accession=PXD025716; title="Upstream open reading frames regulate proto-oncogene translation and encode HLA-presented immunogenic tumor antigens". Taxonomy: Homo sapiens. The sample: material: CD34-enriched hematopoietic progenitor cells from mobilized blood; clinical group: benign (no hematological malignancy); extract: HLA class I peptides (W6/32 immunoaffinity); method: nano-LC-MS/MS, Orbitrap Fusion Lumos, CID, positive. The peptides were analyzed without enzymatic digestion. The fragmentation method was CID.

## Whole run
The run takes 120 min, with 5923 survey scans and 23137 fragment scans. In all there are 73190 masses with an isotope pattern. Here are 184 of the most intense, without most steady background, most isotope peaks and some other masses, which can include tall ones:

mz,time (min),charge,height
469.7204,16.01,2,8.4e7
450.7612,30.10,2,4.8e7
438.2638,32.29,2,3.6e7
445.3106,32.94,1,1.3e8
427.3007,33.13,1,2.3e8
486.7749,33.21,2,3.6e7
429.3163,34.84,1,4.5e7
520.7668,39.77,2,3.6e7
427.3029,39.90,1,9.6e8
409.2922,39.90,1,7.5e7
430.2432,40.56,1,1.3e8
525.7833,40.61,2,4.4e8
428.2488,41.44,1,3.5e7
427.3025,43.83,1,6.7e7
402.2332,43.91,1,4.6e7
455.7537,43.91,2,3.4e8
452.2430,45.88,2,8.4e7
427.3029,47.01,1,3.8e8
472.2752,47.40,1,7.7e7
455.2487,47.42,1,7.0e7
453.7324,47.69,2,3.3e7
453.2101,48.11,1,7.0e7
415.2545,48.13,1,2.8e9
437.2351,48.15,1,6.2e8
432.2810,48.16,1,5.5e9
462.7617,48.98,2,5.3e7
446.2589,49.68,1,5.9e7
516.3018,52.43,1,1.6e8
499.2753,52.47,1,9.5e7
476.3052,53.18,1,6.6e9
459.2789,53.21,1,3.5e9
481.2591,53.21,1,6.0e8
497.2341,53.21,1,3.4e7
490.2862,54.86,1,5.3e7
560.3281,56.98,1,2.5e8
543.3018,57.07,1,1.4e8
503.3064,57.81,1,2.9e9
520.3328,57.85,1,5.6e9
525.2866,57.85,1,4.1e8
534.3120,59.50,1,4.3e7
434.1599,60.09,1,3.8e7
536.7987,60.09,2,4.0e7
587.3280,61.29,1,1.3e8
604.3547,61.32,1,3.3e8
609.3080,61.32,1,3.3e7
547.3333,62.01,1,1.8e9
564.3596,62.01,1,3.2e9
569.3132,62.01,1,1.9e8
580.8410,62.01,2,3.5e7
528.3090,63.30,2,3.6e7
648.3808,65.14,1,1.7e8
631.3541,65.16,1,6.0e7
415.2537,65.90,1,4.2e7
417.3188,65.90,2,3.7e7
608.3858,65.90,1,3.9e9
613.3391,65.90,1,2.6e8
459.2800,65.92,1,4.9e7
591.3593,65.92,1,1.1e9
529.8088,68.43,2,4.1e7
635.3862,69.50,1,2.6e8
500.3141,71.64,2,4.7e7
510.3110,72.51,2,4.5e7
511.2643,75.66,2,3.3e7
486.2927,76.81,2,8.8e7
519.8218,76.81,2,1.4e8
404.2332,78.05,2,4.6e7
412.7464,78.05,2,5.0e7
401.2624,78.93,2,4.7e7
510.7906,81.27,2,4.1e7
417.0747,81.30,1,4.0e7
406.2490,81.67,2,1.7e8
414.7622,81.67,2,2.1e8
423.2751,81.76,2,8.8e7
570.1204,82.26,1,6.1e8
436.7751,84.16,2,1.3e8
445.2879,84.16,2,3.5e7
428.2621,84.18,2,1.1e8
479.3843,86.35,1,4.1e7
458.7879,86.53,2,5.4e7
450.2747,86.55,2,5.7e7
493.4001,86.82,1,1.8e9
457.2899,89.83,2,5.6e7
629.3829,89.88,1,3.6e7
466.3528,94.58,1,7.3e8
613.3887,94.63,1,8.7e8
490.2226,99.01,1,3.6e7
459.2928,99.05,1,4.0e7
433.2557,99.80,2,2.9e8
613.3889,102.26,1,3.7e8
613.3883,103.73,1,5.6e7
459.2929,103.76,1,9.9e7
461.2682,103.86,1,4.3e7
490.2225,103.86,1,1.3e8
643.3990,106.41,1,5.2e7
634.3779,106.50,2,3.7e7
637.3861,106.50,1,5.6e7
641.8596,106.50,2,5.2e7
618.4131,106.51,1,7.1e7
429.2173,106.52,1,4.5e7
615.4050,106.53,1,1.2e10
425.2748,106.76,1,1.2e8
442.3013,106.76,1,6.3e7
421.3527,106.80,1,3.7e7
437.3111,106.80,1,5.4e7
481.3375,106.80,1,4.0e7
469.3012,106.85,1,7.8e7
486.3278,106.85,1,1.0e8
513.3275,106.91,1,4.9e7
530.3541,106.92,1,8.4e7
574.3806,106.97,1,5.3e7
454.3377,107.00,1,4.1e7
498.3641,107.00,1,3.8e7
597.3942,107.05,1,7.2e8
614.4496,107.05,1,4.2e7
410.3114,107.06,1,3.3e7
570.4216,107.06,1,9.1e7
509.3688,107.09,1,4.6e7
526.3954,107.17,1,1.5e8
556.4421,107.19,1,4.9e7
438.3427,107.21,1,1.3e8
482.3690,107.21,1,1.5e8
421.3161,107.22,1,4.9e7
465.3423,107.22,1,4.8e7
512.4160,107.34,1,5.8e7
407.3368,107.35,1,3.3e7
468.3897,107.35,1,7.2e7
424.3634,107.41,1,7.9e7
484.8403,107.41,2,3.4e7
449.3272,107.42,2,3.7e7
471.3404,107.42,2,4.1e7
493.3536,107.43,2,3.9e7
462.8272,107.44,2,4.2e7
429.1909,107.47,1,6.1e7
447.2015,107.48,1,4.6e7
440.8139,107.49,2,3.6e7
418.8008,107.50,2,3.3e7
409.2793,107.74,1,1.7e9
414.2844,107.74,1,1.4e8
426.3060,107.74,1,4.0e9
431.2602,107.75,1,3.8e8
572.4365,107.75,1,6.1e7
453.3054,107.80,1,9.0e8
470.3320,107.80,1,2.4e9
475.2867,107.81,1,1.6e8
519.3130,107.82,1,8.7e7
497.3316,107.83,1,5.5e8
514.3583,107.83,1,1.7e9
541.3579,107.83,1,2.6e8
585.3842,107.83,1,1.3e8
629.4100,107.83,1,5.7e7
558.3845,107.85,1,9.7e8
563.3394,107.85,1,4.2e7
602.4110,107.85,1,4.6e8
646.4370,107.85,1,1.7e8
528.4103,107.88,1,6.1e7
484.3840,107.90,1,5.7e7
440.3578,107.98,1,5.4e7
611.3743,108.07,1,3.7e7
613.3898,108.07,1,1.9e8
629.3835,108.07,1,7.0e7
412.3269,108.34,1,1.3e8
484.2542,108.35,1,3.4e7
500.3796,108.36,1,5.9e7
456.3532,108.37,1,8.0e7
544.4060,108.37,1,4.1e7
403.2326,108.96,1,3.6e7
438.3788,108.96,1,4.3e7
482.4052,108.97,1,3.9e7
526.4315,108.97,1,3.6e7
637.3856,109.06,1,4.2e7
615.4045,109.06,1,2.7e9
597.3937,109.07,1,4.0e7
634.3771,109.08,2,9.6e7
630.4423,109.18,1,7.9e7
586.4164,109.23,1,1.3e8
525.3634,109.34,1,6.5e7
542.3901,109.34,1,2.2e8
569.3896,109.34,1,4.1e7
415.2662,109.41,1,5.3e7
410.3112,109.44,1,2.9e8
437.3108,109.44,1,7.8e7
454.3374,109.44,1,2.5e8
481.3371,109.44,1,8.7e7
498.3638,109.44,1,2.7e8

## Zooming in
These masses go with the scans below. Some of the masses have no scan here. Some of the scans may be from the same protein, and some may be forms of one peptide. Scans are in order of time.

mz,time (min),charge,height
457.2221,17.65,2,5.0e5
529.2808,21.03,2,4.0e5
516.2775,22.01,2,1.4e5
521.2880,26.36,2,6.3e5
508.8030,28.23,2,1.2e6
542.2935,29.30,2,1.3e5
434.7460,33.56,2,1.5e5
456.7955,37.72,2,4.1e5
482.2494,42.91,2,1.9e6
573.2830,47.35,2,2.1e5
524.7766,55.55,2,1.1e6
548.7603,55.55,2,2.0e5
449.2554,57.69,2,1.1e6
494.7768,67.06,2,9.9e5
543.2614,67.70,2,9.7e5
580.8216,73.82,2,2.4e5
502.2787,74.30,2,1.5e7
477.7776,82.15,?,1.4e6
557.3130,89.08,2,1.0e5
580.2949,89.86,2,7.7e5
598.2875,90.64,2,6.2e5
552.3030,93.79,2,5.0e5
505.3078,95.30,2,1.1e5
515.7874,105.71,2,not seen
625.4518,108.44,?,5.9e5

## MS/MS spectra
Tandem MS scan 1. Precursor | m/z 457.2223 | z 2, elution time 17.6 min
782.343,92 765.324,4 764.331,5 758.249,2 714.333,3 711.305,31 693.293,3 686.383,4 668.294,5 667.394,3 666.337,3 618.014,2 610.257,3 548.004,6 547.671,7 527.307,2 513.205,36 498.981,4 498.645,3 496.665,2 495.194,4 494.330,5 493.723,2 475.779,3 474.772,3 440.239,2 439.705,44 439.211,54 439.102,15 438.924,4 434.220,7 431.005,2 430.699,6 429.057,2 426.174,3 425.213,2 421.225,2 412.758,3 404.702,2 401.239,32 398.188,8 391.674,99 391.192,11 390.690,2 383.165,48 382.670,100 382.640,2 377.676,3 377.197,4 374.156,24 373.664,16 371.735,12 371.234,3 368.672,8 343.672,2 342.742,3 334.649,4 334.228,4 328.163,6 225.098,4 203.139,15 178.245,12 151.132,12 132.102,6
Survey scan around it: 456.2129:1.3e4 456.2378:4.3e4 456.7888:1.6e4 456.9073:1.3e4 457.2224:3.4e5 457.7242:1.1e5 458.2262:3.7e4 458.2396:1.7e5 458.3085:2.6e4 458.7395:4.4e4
Fragment ions: [(132.102, "y1+"), (203.139, "y2+"), (401.239, "y4+"), (225.098, "b2+"), (426.174, "b4+"), (513.205, "b5+"), (610.257, "b6+"), (711.305, "b7+"), (782.343, "b8+"), (391.674, "b8++"), (404.702, "y8-H2O++"), (495.194, "b5-H2O+"), (693.293, "b7-H2O+"), (764.331, "b8-H2O+"), (765.324, "b8-NH3+"), (382.670, "b8-H2O++"), (383.165, "b8-NH3++")]
Best match: SHSNSPTAL (prob. 0.99)
Source protein: Runt-related transcription factor 3 (RUNX3, Q13761)

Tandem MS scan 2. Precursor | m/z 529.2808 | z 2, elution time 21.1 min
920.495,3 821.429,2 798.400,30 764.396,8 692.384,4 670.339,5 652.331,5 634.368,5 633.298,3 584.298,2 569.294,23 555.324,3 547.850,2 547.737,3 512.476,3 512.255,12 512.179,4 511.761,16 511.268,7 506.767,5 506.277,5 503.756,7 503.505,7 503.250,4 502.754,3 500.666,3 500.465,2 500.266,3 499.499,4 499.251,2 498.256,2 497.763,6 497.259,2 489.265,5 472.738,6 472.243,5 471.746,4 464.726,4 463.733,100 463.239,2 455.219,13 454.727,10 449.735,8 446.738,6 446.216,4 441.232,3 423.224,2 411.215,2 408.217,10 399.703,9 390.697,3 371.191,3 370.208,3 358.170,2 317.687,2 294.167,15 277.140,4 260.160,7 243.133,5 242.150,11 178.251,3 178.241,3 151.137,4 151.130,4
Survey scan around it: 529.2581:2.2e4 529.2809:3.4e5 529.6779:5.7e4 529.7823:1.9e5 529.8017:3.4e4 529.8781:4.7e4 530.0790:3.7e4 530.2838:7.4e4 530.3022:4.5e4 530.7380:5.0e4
Fragment ions: [(260.160, "y2+"), (489.265, "y4+"), (764.396, "y6+"), (920.495, "y7+"), (294.167, "b2+"), (441.232, "b3+"), (569.294, "b4+"), (670.339, "b5+"), (798.400, "b6+"), (399.703, "b6++"), (463.733, "b7++"), (242.150, "y2-H2O+"), (243.133, "y2-NH3+"), (370.208, "y3-H2O+"), (371.191, "y3-NH3+"), (472.243, "y4-NH3+"), (277.140, "b2-NH3+"), (423.224, "b3-H2O+"), (652.331, "b5-H2O+"), (390.697, "b6-H2O++"), (454.727, "b7-H2O++"), (455.219, "b7-NH3++"), (358.170, "int(QTQ)")]
Best match: HRFQTQQL (prob. 0.99)
Source protein: Tyrosine-protein kinase BTK (BTK, Q06187)

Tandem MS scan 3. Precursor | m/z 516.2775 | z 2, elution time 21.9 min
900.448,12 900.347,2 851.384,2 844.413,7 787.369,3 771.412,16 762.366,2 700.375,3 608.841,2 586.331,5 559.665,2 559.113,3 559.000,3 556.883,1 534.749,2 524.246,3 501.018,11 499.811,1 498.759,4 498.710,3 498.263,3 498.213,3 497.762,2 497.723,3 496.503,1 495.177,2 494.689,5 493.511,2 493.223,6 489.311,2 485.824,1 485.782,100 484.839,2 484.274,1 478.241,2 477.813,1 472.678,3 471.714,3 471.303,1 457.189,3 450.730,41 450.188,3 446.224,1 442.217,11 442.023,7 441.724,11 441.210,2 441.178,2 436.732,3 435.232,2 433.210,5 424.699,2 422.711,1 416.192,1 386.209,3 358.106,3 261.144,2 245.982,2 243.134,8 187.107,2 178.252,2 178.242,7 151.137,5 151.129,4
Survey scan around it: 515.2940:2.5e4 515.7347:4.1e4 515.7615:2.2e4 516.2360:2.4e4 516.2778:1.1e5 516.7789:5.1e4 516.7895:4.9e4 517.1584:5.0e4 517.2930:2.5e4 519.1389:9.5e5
Fragment ions: [(261.144, "y2+"), (446.224, "y4+"), (762.366, "y7+"), (586.331, "b5+"), (700.375, "b6+"), (771.412, "b7+"), (386.209, "b7++"), (900.448, "b8+"), (450.730, "b8++"), (243.134, "y2-H2O+"), (441.724, "b8-H2O++"), (442.217, "b8-NH3++")]
Best match: IRSTQNAEL (prob. 0.99)
Source protein: Protein SLX4IP (SLX4IP, Q5VYV7)

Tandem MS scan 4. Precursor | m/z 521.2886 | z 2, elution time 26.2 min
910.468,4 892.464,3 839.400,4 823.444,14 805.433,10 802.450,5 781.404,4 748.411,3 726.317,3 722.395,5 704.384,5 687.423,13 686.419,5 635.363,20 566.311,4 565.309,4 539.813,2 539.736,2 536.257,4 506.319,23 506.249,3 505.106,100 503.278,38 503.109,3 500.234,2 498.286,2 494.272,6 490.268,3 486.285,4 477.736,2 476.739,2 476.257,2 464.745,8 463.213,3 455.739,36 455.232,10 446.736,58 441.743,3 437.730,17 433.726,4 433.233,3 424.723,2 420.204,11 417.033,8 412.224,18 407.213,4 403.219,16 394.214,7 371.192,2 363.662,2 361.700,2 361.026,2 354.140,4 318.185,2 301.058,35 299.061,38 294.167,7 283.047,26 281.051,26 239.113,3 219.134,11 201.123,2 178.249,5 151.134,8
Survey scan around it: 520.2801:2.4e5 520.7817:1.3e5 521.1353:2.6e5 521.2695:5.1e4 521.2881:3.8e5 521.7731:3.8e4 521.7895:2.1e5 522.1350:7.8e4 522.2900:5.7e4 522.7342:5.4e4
Fragment ions: [(219.134, "y2+"), (407.213, "y4+"), (536.257, "y5+"), (748.411, "y7+"), (294.167, "b2+"), (506.319, "b4+"), (635.363, "b5+"), (318.185, "b5++"), (722.395, "b6+"), (361.700, "b6++"), (823.444, "b7+"), (412.224, "b7++"), (910.468, "b8+"), (455.739, "b8++"), (201.123, "y2-H2O+"), (704.384, "b6-H2O+"), (805.433, "b7-H2O+"), (403.219, "b7-H2O++"), (892.464, "b8-H2O+"), (446.736, "b8-H2O++")]
Best match: HRLVESTSL (prob. 0.99)
Source protein: DNA mismatch repair protein Mlh1 (MLH1, P40692)

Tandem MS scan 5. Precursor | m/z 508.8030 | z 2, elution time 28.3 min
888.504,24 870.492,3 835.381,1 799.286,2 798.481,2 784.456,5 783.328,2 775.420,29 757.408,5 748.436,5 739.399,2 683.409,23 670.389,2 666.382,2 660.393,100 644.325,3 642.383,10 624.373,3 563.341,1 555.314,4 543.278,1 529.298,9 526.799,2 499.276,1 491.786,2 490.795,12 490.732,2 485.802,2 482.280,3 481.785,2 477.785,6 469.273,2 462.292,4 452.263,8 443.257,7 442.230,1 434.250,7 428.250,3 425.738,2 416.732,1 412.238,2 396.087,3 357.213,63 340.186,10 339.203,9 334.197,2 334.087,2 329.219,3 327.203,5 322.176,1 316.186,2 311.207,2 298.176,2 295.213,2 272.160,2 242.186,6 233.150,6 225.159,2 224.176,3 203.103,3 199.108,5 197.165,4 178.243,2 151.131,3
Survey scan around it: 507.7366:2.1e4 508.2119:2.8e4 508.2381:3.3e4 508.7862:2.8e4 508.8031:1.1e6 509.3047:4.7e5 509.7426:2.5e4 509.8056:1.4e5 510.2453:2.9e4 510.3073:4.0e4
Fragment ions: [(233.150, "y2+"), (334.197, "y3+"), (462.292, "y4+"), (563.341, "y5+"), (660.393, "y6+"), (775.420, "y7+"), (888.504, "y8+"), (242.186, "b2+"), (357.213, "b3+"), (555.314, "b5+"), (683.409, "b6+"), (784.456, "b7+"), (443.257, "b8++"), (316.186, "y3-H2O+"), (642.383, "y6-H2O+"), (757.408, "y7-H2O+"), (870.492, "y8-H2O+"), (224.176, "b2-H2O+"), (225.159, "b2-NH3+"), (339.203, "b3-H2O+"), (340.186, "b3-NH3+"), (666.382, "b6-NH3+"), (434.250, "b8-H2O++"), (329.219, "a3+"), (199.108, "int(PT)"), (203.103, "int(TT)"), (327.203, "int(PTK)"), (428.250, "int(PTKT)"), (442.230, "int(DPTK)"), (529.298, "int(PTKTT)")]
Best match: KLDPTKTTL (prob. 0.99)
Source protein: Protein NDRG1 (NDRG1, Q92597)

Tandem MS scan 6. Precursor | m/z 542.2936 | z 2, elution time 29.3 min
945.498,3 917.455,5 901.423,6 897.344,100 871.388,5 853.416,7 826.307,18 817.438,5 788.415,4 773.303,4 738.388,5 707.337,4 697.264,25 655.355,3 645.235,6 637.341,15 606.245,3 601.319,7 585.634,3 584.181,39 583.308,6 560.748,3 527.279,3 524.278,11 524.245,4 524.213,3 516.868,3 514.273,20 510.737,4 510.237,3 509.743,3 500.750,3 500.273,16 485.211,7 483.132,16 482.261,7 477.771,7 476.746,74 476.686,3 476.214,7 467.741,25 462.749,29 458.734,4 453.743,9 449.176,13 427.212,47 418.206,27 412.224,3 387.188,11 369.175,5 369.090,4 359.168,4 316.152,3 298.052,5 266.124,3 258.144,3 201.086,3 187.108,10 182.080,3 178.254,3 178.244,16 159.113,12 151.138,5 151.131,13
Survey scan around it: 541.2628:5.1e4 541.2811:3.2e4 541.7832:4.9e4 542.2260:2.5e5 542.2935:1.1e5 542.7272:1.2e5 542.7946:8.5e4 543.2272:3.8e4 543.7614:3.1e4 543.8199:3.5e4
Fragment ions: [(477.771, "y8++"), (637.341, "b5+"), (738.388, "b6+"), (853.416, "b7+"), (427.212, "b7++"), (476.746, "b8++"), (418.206, "b7-H2O++"), (467.741, "b8-H2O++"), (316.152, "int(TDV)")]
Best match: ERTIHTDVL (prob. 0.99)
Source protein: ATP-dependent RNA helicase DHX8 (DHX8, Q14562) (or a close relative)

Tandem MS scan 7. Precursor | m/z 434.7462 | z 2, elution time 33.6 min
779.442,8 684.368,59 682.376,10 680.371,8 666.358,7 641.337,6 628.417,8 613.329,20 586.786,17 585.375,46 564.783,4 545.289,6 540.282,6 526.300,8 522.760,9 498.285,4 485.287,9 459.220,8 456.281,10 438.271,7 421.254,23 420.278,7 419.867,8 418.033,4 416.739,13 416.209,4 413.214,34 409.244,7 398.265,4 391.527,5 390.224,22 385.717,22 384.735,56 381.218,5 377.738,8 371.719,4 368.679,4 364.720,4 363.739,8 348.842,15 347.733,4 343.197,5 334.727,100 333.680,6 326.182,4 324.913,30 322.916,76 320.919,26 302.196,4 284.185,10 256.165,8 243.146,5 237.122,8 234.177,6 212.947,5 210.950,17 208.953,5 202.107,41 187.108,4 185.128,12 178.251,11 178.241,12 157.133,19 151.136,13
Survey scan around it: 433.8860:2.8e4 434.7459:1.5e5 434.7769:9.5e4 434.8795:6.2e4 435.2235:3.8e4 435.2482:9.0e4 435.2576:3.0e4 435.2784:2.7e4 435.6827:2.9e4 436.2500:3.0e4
Fragment ions: [(326.182, "y3+"), (413.214, "y4+"), (526.300, "y5+"), (613.329, "y6+"), (684.368, "y7+"), (185.128, "b2+"), (256.165, "b3+"), (343.197, "b4+"), (456.281, "b5+"), (680.371, "b7+"), (779.442, "b8+"), (390.224, "b8++"), (666.358, "y7-H2O+"), (333.680, "y7-H2O++"), (438.271, "b5-H2O+"), (381.218, "b8-H2O++"), (157.133, "a2+")]
Best match: ALASISHVA (prob. 0.99)
Source protein: DNA mismatch repair protein Mlh1 (MLH1, P40692)

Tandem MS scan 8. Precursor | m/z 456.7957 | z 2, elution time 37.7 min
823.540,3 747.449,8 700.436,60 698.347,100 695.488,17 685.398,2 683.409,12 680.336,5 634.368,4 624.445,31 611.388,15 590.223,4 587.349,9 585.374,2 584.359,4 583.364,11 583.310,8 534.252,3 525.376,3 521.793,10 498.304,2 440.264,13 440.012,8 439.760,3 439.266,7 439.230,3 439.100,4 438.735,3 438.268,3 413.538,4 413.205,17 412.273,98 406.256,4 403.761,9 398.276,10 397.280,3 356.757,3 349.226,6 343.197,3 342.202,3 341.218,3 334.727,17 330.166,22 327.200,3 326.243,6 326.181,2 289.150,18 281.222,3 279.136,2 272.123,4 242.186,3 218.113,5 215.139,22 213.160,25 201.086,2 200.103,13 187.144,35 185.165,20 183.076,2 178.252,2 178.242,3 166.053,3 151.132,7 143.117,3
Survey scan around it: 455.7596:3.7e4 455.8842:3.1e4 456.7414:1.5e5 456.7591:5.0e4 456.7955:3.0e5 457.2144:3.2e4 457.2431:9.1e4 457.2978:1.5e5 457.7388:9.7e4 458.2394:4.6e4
Fragment ions: [(218.113, "y2+"), (289.150, "y3+"), (587.349, "y6+"), (700.436, "y7+"), (213.160, "b2+"), (326.243, "b3+"), (525.376, "b5+"), (624.445, "b6+"), (695.488, "b7+"), (823.540, "b8+"), (412.273, "b8++"), (200.103, "y2-H2O+"), (201.086, "y2-NH3+"), (272.123, "y3-NH3+"), (683.409, "y7-NH3+"), (403.761, "b8-NH3++"), (185.165, "a2+"), (242.186, "int(LK)")]
Best match: VLLKAVAQA (prob. 0.99)
Source protein: DNA ligase 1 (LIG1, P18858)
Likely interfering peptide: TLDGSLHAV (2+), giving b2+ 215.139, y3+ 326.181, b3+ 330.166, y4+ 439.266, y7+ 698.347

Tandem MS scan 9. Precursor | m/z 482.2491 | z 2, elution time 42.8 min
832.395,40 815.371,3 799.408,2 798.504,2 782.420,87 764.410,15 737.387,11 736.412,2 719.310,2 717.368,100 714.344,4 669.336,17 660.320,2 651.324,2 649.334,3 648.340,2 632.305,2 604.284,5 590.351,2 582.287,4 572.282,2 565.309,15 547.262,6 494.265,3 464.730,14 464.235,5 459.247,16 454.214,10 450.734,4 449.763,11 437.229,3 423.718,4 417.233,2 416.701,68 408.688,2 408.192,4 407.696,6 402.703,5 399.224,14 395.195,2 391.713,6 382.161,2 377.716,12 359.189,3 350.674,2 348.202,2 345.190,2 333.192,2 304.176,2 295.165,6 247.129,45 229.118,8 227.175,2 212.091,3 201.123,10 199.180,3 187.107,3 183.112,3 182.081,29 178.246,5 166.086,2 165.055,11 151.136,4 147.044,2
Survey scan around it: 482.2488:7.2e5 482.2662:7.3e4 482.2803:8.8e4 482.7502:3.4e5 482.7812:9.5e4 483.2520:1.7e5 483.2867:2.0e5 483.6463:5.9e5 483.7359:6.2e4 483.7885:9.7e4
Fragment ions: [(247.129, "y2+"), (417.233, "y4+"), (660.320, "y6+"), (304.176, "b2+"), (547.262, "b4+"), (604.284, "b5+"), (717.368, "b6+"), (359.189, "b6++"), (832.395, "b7+"), (416.701, "b7++"), (229.118, "y2-H2O+"), (399.224, "y4-H2O+"), (350.674, "b6-NH3++"), (815.371, "b7-NH3+"), (407.696, "b7-H2O++"), (408.192, "b7-NH3++")]
Best match: FRNEGIDL (prob. 0.99)
Source protein: Lysine--tRNA ligase (KARS1, Q15046)

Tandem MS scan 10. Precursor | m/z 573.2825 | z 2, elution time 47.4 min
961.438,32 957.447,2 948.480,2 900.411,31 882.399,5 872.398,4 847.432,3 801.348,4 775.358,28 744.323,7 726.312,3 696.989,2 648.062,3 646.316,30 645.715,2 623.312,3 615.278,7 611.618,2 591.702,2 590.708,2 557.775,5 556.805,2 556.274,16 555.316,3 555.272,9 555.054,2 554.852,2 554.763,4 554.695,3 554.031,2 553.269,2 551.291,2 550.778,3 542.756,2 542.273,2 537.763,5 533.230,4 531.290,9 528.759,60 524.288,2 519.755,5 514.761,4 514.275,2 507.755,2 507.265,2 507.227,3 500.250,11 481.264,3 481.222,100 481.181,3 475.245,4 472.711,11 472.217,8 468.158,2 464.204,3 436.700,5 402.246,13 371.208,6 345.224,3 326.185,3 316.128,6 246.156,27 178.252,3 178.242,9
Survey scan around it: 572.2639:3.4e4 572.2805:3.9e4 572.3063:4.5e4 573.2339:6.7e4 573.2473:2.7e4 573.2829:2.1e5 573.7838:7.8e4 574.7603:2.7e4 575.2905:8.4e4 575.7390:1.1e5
Fragment ions: [(246.156, "y2+"), (345.224, "y3+"), (402.246, "y4+"), (531.290, "y5+"), (646.316, "y6+"), (775.358, "y7+"), (961.438, "y8+"), (481.222, "y8++"), (537.763, "y9++"), (371.208, "b3+"), (500.250, "b4+"), (615.278, "b5+"), (744.323, "b6+"), (801.348, "b7+"), (900.411, "b8+"), (528.759, "b9++"), (472.217, "y8-H2O++"), (472.711, "y8-NH3++"), (726.312, "b6-H2O+"), (882.399, "b8-H2O+"), (519.755, "b9-H2O++"), (316.128, "int(WE)")]
Best match: ALWEDEGVRA (prob. 0.99)
Source protein: Guanine nucleotide-binding protein G(s) subunit alpha isoforms short (GNAS, P63092)

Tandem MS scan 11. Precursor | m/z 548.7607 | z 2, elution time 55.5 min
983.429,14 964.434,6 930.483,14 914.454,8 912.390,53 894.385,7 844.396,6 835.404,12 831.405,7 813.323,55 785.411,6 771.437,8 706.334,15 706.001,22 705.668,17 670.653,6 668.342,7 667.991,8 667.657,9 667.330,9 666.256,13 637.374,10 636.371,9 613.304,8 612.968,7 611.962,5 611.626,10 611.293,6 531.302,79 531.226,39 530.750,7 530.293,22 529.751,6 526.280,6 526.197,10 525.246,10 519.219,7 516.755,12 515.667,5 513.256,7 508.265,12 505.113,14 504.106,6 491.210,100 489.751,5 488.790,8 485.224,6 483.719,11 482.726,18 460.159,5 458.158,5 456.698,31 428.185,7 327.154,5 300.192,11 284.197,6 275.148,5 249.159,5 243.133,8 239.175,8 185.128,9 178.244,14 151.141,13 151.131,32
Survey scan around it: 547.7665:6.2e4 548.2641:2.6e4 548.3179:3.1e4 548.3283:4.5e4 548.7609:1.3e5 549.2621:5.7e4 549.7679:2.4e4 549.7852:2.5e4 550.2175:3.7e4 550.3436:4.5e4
Fragment ions: [(519.219, "y4+"), (666.256, "y5+"), (813.323, "y6+"), (912.390, "y7+"), (456.698, "y7++"), (983.429, "y8+"), (185.128, "b2+"), (284.197, "b3+"), (844.396, "b7+"), (894.385, "y7-H2O+")]
Best match: IAVFM(ox)EHSF (prob. 0.99)
Source protein: Guanylate-binding protein 4 (GBP4, Q96PP9)

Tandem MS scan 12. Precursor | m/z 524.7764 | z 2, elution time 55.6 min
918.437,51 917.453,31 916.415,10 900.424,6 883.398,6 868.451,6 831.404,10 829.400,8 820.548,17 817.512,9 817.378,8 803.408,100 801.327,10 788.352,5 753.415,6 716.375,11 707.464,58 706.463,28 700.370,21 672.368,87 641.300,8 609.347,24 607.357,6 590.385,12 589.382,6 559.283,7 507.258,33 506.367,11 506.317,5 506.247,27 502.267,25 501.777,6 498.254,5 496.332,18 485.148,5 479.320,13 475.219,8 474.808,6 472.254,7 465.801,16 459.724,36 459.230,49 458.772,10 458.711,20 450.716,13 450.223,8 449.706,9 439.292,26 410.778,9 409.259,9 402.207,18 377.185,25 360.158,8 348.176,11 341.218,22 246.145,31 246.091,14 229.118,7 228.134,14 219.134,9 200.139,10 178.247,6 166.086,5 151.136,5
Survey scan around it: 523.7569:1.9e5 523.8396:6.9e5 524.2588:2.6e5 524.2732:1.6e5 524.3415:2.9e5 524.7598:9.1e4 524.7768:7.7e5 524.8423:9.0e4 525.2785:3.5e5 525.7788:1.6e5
Fragment ions: [(246.145, "y2+"), (377.185, "y3+"), (472.254, "b4+"), (559.283, "b5+"), (672.368, "b6+"), (803.408, "b7+"), (402.207, "b7++"), (917.453, "b8+"), (459.230, "b8++"), (228.134, "y2-H2O+"), (229.118, "y2-NH3+"), (360.158, "y3-NH3+"), (900.424, "b8-NH3+"), (450.223, "b8-H2O++"), (450.716, "b8-NH3++")]
Best match: RLSDSIMNL (prob. 0.99)
Source protein: Nuclear receptor-interacting protein 1 (NRIP1, P48552)

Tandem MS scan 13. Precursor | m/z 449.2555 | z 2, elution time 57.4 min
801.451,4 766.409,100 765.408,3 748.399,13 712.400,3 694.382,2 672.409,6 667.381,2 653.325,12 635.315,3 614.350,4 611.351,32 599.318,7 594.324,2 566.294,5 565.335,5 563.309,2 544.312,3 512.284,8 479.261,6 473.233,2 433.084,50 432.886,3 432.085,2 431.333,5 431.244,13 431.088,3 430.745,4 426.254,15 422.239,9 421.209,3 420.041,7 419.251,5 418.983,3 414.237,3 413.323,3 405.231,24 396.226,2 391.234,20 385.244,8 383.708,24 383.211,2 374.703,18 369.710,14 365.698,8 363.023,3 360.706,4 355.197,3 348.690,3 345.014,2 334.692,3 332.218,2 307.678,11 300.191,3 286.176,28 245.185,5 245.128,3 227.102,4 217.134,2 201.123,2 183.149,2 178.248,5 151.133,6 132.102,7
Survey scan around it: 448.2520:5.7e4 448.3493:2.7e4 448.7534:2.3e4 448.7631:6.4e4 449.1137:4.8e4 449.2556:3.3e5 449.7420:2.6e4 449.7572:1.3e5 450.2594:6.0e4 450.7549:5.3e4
Fragment ions: [(132.102, "y1+"), (245.185, "y2+"), (332.218, "y3+"), (419.251, "y4+"), (479.261, "b4+"), (566.294, "b5+"), (653.325, "b6+"), (766.409, "b7+"), (383.708, "b7++"), (635.315, "b6-H2O+"), (748.399, "b7-H2O+"), (374.703, "b7-H2O++"), (201.123, "a2+")]
Best match: IDHISSLL (prob. 0.45); else LHDISSLL (prob. 0.30)
More than one sequence is compatible with the scan.
Source protein: Protein zyg-11 homolog B (ZYG11B, Q9C0D3), if the peptide is right

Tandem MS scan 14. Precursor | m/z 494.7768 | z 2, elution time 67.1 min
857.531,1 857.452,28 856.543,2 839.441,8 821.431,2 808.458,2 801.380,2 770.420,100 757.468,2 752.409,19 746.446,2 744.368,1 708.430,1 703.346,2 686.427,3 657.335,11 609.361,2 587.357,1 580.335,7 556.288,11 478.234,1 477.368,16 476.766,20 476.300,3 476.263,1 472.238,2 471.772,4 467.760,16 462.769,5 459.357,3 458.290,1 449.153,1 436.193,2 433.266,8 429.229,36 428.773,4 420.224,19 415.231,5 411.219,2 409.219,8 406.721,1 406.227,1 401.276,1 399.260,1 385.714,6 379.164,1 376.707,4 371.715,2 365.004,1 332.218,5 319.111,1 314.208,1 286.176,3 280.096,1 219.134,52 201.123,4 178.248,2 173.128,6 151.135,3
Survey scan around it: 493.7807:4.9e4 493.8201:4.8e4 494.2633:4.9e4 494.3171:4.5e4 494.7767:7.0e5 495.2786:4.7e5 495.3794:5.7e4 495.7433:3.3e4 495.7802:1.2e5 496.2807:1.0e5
Fragment ions: [(219.134, "y2+"), (332.218, "y3+"), (433.266, "y4+"), (580.335, "y5+"), (409.219, "b4+"), (556.288, "b5+"), (657.335, "b6+"), (770.420, "b7+"), (385.714, "b7++"), (857.452, "b8+"), (429.229, "b8++"), (201.123, "y2-H2O+"), (314.208, "y3-H2O+"), (746.446, "y7-H2O+"), (752.409, "b7-H2O+"), (376.707, "b7-H2O++"), (839.441, "b8-H2O+"), (420.224, "b8-H2O++")]
Best match: SHAIFTISI (prob. 0.50); else SHAIFTISL (prob. 0.50)
The sequence fits with Ile and with Leu.
Source protein: Chromosome-associated kinesin KIF4A (KIF4A, O95239) (or a close relative)
Likely interfering peptide: VPVDVVVNM(ox) (2+), giving y2+ 280.096, y3+ 379.164, y4+ 478.234, b6+ 609.361, b7+ 708.430

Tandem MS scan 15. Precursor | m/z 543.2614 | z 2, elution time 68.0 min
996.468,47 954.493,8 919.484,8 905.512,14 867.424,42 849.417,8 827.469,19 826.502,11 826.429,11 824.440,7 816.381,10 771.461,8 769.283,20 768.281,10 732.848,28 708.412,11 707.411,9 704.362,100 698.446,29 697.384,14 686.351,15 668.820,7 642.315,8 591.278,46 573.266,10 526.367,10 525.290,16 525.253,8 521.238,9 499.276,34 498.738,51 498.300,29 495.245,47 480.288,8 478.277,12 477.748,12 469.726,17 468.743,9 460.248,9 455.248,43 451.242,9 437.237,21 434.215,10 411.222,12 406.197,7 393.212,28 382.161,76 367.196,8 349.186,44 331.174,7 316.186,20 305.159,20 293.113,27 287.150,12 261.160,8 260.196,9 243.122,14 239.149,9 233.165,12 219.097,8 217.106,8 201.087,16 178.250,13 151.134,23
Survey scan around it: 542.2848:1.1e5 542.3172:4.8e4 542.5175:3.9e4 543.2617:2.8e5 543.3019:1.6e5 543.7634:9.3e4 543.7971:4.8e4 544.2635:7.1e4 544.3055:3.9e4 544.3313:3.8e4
Fragment ions: [(219.097, "y2+"), (382.161, "y3+"), (495.245, "y4+"), (642.315, "y5+"), (591.278, "b6+"), (704.362, "b7+"), (867.424, "b8+"), (996.468, "b9+"), (201.087, "y2-H2O+"), (573.266, "b6-H2O+"), (686.351, "b7-H2O+"), (849.417, "b8-H2O+"), (406.197, "int(IYE)")]
Best match: TLDGGFIYEA (prob. 0.99)
Source protein: Lactotransferrin (LTF, P02788)

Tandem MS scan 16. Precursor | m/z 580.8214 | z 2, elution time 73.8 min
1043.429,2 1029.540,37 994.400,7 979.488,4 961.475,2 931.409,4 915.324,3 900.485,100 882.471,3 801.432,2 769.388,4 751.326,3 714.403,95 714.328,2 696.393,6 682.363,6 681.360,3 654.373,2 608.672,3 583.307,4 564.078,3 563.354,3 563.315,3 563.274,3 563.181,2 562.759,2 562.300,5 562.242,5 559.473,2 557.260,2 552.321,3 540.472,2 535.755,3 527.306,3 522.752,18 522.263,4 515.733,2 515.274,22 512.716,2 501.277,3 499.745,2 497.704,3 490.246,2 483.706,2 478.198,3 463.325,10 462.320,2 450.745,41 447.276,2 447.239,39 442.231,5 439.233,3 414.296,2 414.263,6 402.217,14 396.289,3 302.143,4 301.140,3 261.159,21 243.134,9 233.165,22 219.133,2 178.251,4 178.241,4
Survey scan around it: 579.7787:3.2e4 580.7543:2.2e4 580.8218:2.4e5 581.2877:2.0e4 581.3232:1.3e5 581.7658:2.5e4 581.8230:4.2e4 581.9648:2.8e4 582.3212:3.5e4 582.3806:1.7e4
Fragment ions: [(714.403, "y6+"), (261.159, "b2+"), (447.239, "b3+"), (801.432, "b6+"), (1029.540, "b8+"), (515.274, "b8++"), (243.134, "y2-H2O+"), (696.393, "y6-H2O+"), (654.373, "b5-H2O+"), (233.165, "a2+"), (583.307, "int(PKEVE)")]
Best match: FLWPKEVEL (prob. 0.99)
Source protein: Capping protein, Arp2/3 and myosin-I linker protein 2 (CARMIL2, Q6F5E8)

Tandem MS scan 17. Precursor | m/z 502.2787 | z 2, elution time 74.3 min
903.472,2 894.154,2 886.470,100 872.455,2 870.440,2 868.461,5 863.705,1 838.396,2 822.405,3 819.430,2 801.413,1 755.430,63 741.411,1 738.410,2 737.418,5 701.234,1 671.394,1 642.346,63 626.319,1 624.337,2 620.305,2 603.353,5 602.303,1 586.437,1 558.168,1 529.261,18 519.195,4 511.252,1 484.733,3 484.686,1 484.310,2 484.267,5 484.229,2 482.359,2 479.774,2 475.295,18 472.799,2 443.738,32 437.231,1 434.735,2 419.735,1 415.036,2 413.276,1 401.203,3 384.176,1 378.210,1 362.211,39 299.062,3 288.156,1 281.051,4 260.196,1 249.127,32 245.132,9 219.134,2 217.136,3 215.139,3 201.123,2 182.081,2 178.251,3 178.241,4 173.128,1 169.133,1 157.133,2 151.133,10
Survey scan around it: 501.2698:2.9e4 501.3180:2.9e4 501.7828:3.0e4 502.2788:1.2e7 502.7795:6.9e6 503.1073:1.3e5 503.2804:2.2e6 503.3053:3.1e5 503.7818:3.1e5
Fragment ions: [(249.127, "y2+"), (362.211, "y3+"), (475.295, "y4+"), (603.353, "y5+"), (819.430, "y7+"), (401.203, "b4+"), (529.261, "b5+"), (642.346, "b6+"), (755.430, "b7+"), (886.470, "b8+"), (801.413, "y7-H2O+"), (511.252, "b5-H2O+"), (624.337, "b6-H2O+"), (737.418, "b7-H2O+"), (738.410, "b7-NH3+"), (868.461, "b8-H2O+"), (157.133, "a2+"), (173.128, "int(LS-CO)"), (201.123, "int(LS)"), (217.136, "int(LM-CO)"), (245.132, "int(LM)")]
Best match: ALSEQILMV (prob. 0.99)
Source protein: Nuclear receptor-interacting protein 1 (NRIP1, P48552)

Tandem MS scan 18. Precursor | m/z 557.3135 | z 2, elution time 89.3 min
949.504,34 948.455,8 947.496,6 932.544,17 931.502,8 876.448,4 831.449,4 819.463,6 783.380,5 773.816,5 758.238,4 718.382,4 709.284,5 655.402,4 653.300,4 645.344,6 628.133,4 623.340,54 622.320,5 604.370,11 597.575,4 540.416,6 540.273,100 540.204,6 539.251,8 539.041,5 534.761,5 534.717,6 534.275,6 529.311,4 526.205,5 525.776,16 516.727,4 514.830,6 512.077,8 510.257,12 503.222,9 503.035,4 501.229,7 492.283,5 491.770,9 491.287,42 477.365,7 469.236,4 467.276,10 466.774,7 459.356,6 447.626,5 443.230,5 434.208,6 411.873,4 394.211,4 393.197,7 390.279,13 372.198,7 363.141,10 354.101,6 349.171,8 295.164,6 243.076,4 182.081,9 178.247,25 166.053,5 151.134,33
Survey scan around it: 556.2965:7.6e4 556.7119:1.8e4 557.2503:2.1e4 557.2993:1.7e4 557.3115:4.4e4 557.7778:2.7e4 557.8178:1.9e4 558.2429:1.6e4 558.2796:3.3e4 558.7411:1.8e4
Fragment ions: [(182.081, "y1+"), (295.164, "y2+"), (491.287, "y4+"), (604.370, "y5+"), (510.257, "b5+"), (623.340, "b6+"), (819.463, "b8+"), (932.544, "b9+")]
Best match: SPPDLLPVLY (prob. 0.90)
Source protein: DNA ligase 1 (LIG1, P18858)

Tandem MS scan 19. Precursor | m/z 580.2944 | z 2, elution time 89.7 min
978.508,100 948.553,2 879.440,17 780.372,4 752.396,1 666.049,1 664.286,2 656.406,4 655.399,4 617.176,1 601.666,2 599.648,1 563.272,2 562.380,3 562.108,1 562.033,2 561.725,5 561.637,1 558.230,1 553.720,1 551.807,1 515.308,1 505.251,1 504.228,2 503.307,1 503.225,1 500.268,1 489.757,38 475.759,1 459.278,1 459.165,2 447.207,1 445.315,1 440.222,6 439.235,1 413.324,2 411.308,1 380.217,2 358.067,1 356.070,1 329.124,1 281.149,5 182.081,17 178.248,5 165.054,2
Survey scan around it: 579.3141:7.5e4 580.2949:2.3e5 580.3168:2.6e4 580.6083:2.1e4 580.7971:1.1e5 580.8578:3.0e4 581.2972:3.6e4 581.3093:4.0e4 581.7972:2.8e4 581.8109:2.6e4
Fragment ions: [(182.081, "y1+"), (281.149, "y2+"), (380.217, "y3+"), (752.396, "y6+"), (780.372, "b6+"), (879.440, "b7+"), (978.508, "b8+")]
Best match: FPYPFQVVY (prob. 0.99)
Source protein: Tyrosine-protein kinase BTK (BTK, Q06187)

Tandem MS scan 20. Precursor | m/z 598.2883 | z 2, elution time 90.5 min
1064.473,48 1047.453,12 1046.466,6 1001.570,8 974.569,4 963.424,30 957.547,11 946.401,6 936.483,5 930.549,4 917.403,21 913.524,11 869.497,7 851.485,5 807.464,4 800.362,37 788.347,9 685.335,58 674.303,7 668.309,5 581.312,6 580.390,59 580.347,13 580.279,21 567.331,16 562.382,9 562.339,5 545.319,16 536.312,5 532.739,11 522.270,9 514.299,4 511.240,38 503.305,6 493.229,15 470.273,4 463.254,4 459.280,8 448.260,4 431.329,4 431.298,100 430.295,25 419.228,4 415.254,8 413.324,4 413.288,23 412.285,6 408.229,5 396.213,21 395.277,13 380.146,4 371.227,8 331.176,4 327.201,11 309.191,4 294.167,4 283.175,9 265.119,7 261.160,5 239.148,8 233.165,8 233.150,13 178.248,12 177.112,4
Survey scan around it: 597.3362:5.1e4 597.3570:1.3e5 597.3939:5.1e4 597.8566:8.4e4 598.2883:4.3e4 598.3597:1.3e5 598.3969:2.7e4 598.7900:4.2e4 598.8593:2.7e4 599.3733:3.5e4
Fragment ions: [(233.150, "y2+"), (396.213, "y3+"), (511.240, "y4+"), (674.303, "y5+"), (788.347, "y6+"), (261.160, "b2+"), (408.229, "b3+"), (522.270, "b4+"), (685.335, "b5+"), (800.362, "b6+"), (963.424, "b7+"), (1064.473, "b8+"), (493.229, "y4-H2O+"), (917.403, "y7-H2O+"), (668.309, "b5-NH3+"), (946.401, "b7-NH3+"), (1046.466, "b8-H2O+"), (1047.453, "b8-NH3+"), (233.165, "a2+"), (265.119, "int(YT)"), (380.146, "int(DYT)")]
Best match: FLFNYDYTL (prob. 0.99)
Source protein: DnaJ homolog subfamily C member 13 (DNAJC13, O75165)

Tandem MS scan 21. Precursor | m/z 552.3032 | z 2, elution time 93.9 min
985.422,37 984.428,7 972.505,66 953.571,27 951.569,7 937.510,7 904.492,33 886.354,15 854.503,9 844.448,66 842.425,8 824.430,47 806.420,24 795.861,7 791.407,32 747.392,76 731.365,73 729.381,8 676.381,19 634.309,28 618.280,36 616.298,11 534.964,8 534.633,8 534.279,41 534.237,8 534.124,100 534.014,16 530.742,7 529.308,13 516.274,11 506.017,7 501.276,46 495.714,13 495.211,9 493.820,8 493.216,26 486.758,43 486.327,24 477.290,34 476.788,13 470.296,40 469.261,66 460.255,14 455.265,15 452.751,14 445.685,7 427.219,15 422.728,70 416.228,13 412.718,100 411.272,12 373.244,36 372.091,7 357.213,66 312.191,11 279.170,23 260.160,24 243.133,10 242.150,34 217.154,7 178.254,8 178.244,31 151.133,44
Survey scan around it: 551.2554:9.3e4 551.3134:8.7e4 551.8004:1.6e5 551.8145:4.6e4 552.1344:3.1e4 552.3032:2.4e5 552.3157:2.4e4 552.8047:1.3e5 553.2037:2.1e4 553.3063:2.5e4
Fragment ions: [(260.160, "y2+"), (357.213, "y3+"), (470.296, "y4+"), (243.133, "b2+"), (634.309, "b5+"), (747.392, "b6+"), (844.448, "b7+"), (972.505, "b8+"), (242.150, "y2-H2O+"), (731.365, "y6-NH3+"), (616.298, "b5-H2O+"), (729.381, "b6-H2O+")]
Best match: ELLDYLPQL (prob. 0.95); else ELVEYLPQL (prob. 0.05)
More than one sequence is compatible with the scan.
Source protein: Phosphatidylinositol 4-phosphate 3-kinase C2 domain-containing subunit beta (PIK3C2B, O00750)
Likely interfering peptide: TPLDFLHIF (2+), giving y2+ 279.170, b3+ 312.191, y3+ 416.228, b4+ 427.219, y5+ 676.381, y6+ 791.407, b7+ 824.430, y7+ 904.492, b8+ 937.510

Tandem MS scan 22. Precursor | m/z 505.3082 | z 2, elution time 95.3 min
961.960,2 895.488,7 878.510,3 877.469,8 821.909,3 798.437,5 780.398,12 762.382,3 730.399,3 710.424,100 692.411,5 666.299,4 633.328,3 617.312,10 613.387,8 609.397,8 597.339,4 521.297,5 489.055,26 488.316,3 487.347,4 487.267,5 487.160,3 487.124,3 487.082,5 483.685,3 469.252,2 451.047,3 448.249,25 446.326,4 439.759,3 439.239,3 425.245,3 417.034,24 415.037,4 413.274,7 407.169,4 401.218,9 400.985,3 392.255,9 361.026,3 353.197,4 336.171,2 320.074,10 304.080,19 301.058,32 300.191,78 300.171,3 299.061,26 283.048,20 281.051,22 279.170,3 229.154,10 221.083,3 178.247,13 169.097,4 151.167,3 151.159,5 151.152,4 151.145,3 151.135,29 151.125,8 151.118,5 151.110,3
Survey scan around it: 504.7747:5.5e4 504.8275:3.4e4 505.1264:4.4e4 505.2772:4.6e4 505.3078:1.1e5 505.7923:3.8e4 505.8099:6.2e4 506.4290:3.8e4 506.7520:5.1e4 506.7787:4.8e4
Fragment ions: [(300.191, "y3+"), (413.274, "y4+"), (609.397, "y6+"), (300.171, "b2+"), (401.218, "b3+"), (597.339, "b5+"), (710.424, "b6+"), (878.510, "b8+"), (692.411, "b6-H2O+")]
Best match: WLTPVIPAL (prob. 0.99)
Source protein: Uncharacterized protein ZNF561-AS1 (ZNF561-AS1, K7EIQ3) (or a close relative)

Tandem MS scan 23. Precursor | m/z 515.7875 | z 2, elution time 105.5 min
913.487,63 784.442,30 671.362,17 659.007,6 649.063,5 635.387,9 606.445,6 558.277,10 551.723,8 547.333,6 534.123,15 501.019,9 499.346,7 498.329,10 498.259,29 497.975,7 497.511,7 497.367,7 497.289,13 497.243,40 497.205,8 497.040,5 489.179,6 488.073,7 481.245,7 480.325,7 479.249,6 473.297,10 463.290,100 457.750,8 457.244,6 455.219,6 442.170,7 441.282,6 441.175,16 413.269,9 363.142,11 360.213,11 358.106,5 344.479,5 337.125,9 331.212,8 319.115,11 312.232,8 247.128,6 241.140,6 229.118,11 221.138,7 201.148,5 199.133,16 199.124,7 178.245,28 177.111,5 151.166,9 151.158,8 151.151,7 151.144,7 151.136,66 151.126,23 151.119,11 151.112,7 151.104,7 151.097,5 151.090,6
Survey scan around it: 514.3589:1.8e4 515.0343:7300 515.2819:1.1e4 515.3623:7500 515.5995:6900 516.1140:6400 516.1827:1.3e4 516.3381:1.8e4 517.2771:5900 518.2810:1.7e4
Fragment ions: [(247.128, "y2+"), (360.213, "y3+"), (473.297, "y4+"), (558.277, "b5+"), (671.362, "b6+"), (784.442, "b7+"), (913.487, "b8+"), (229.118, "y2-H2O+")]
Best match: SLLDELLEV (prob. 0.99)
Source protein: Sterol O-acyltransferase 1 (SOAT1, P35610)

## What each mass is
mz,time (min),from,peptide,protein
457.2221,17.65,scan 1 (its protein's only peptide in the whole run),SHSNSPTAL,RUNX3 (rests on one peptide)
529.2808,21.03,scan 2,HRFQTQQL,BTK
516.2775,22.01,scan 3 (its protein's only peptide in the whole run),IRSTQNAEL,SLX4IP (rests on one peptide)
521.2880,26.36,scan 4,HRLVESTSL,MLH1
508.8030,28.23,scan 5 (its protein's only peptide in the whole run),KLDPTKTTL,NDRG1 (rests on one peptide)
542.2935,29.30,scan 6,ERTIHTDVL,DHX8 (or a close relative)
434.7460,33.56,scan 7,ALASISHVA,MLH1
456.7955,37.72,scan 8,VLLKAVAQA,LIG1
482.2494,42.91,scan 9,FRNEGIDL,KARS1
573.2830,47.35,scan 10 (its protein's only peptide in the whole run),ALWEDEGVRA,GNAS (rests on one peptide)
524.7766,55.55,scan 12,RLSDSIMNL,NRIP1
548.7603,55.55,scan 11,IAVFM(ox)EHSF,GBP4
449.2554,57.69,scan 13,IDHISSLL (only a guess),"ZYG11B, if the peptide is right"
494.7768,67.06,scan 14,SHAIFTISI (I or L uncertain),KIF4A (or a close relative)
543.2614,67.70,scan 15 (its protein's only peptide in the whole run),TLDGGFIYEA,LTF (rests on one peptide)
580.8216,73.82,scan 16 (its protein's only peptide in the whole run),FLWPKEVEL,CARMIL2 (rests on one peptide)
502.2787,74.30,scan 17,ALSEQILMV,NRIP1
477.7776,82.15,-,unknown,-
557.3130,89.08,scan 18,SPPDLLPVLY,LIG1
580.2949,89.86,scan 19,FPYPFQVVY,BTK
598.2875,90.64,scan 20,FLFNYDYTL,DNAJC13
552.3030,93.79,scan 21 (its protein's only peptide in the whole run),ELLDYLPQL,PIK3C2B (rests on one peptide)
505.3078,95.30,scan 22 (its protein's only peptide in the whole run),WLTPVIPAL,ZNF561-AS1 (or a close relative) (rests on one peptide)
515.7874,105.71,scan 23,SLLDELLEV,SOAT1
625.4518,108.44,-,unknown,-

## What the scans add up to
- Scans 2 and 19: 2 peptides of Tyrosine-protein kinase BTK (BTK, Q06187). These scans cover residues 98-106 and 491-498 of its 659 residues.
- Scans 4 and 7: 2 peptides of DNA mismatch repair protein Mlh1 (MLH1, P40692). These scans cover residues 103-111 and 264-272 of its 756 residues.
- Scans 8 and 18: 2 peptides of DNA ligase 1 (LIG1, P18858). These scans cover residues 323-332 and 353-361 of its 919 residues.
- Scans 12 and 17: 2 peptides of Nuclear receptor-interacting protein 1 (NRIP1, P48552). These scans cover residues 100-108 and 745-753 of its 1158 residues.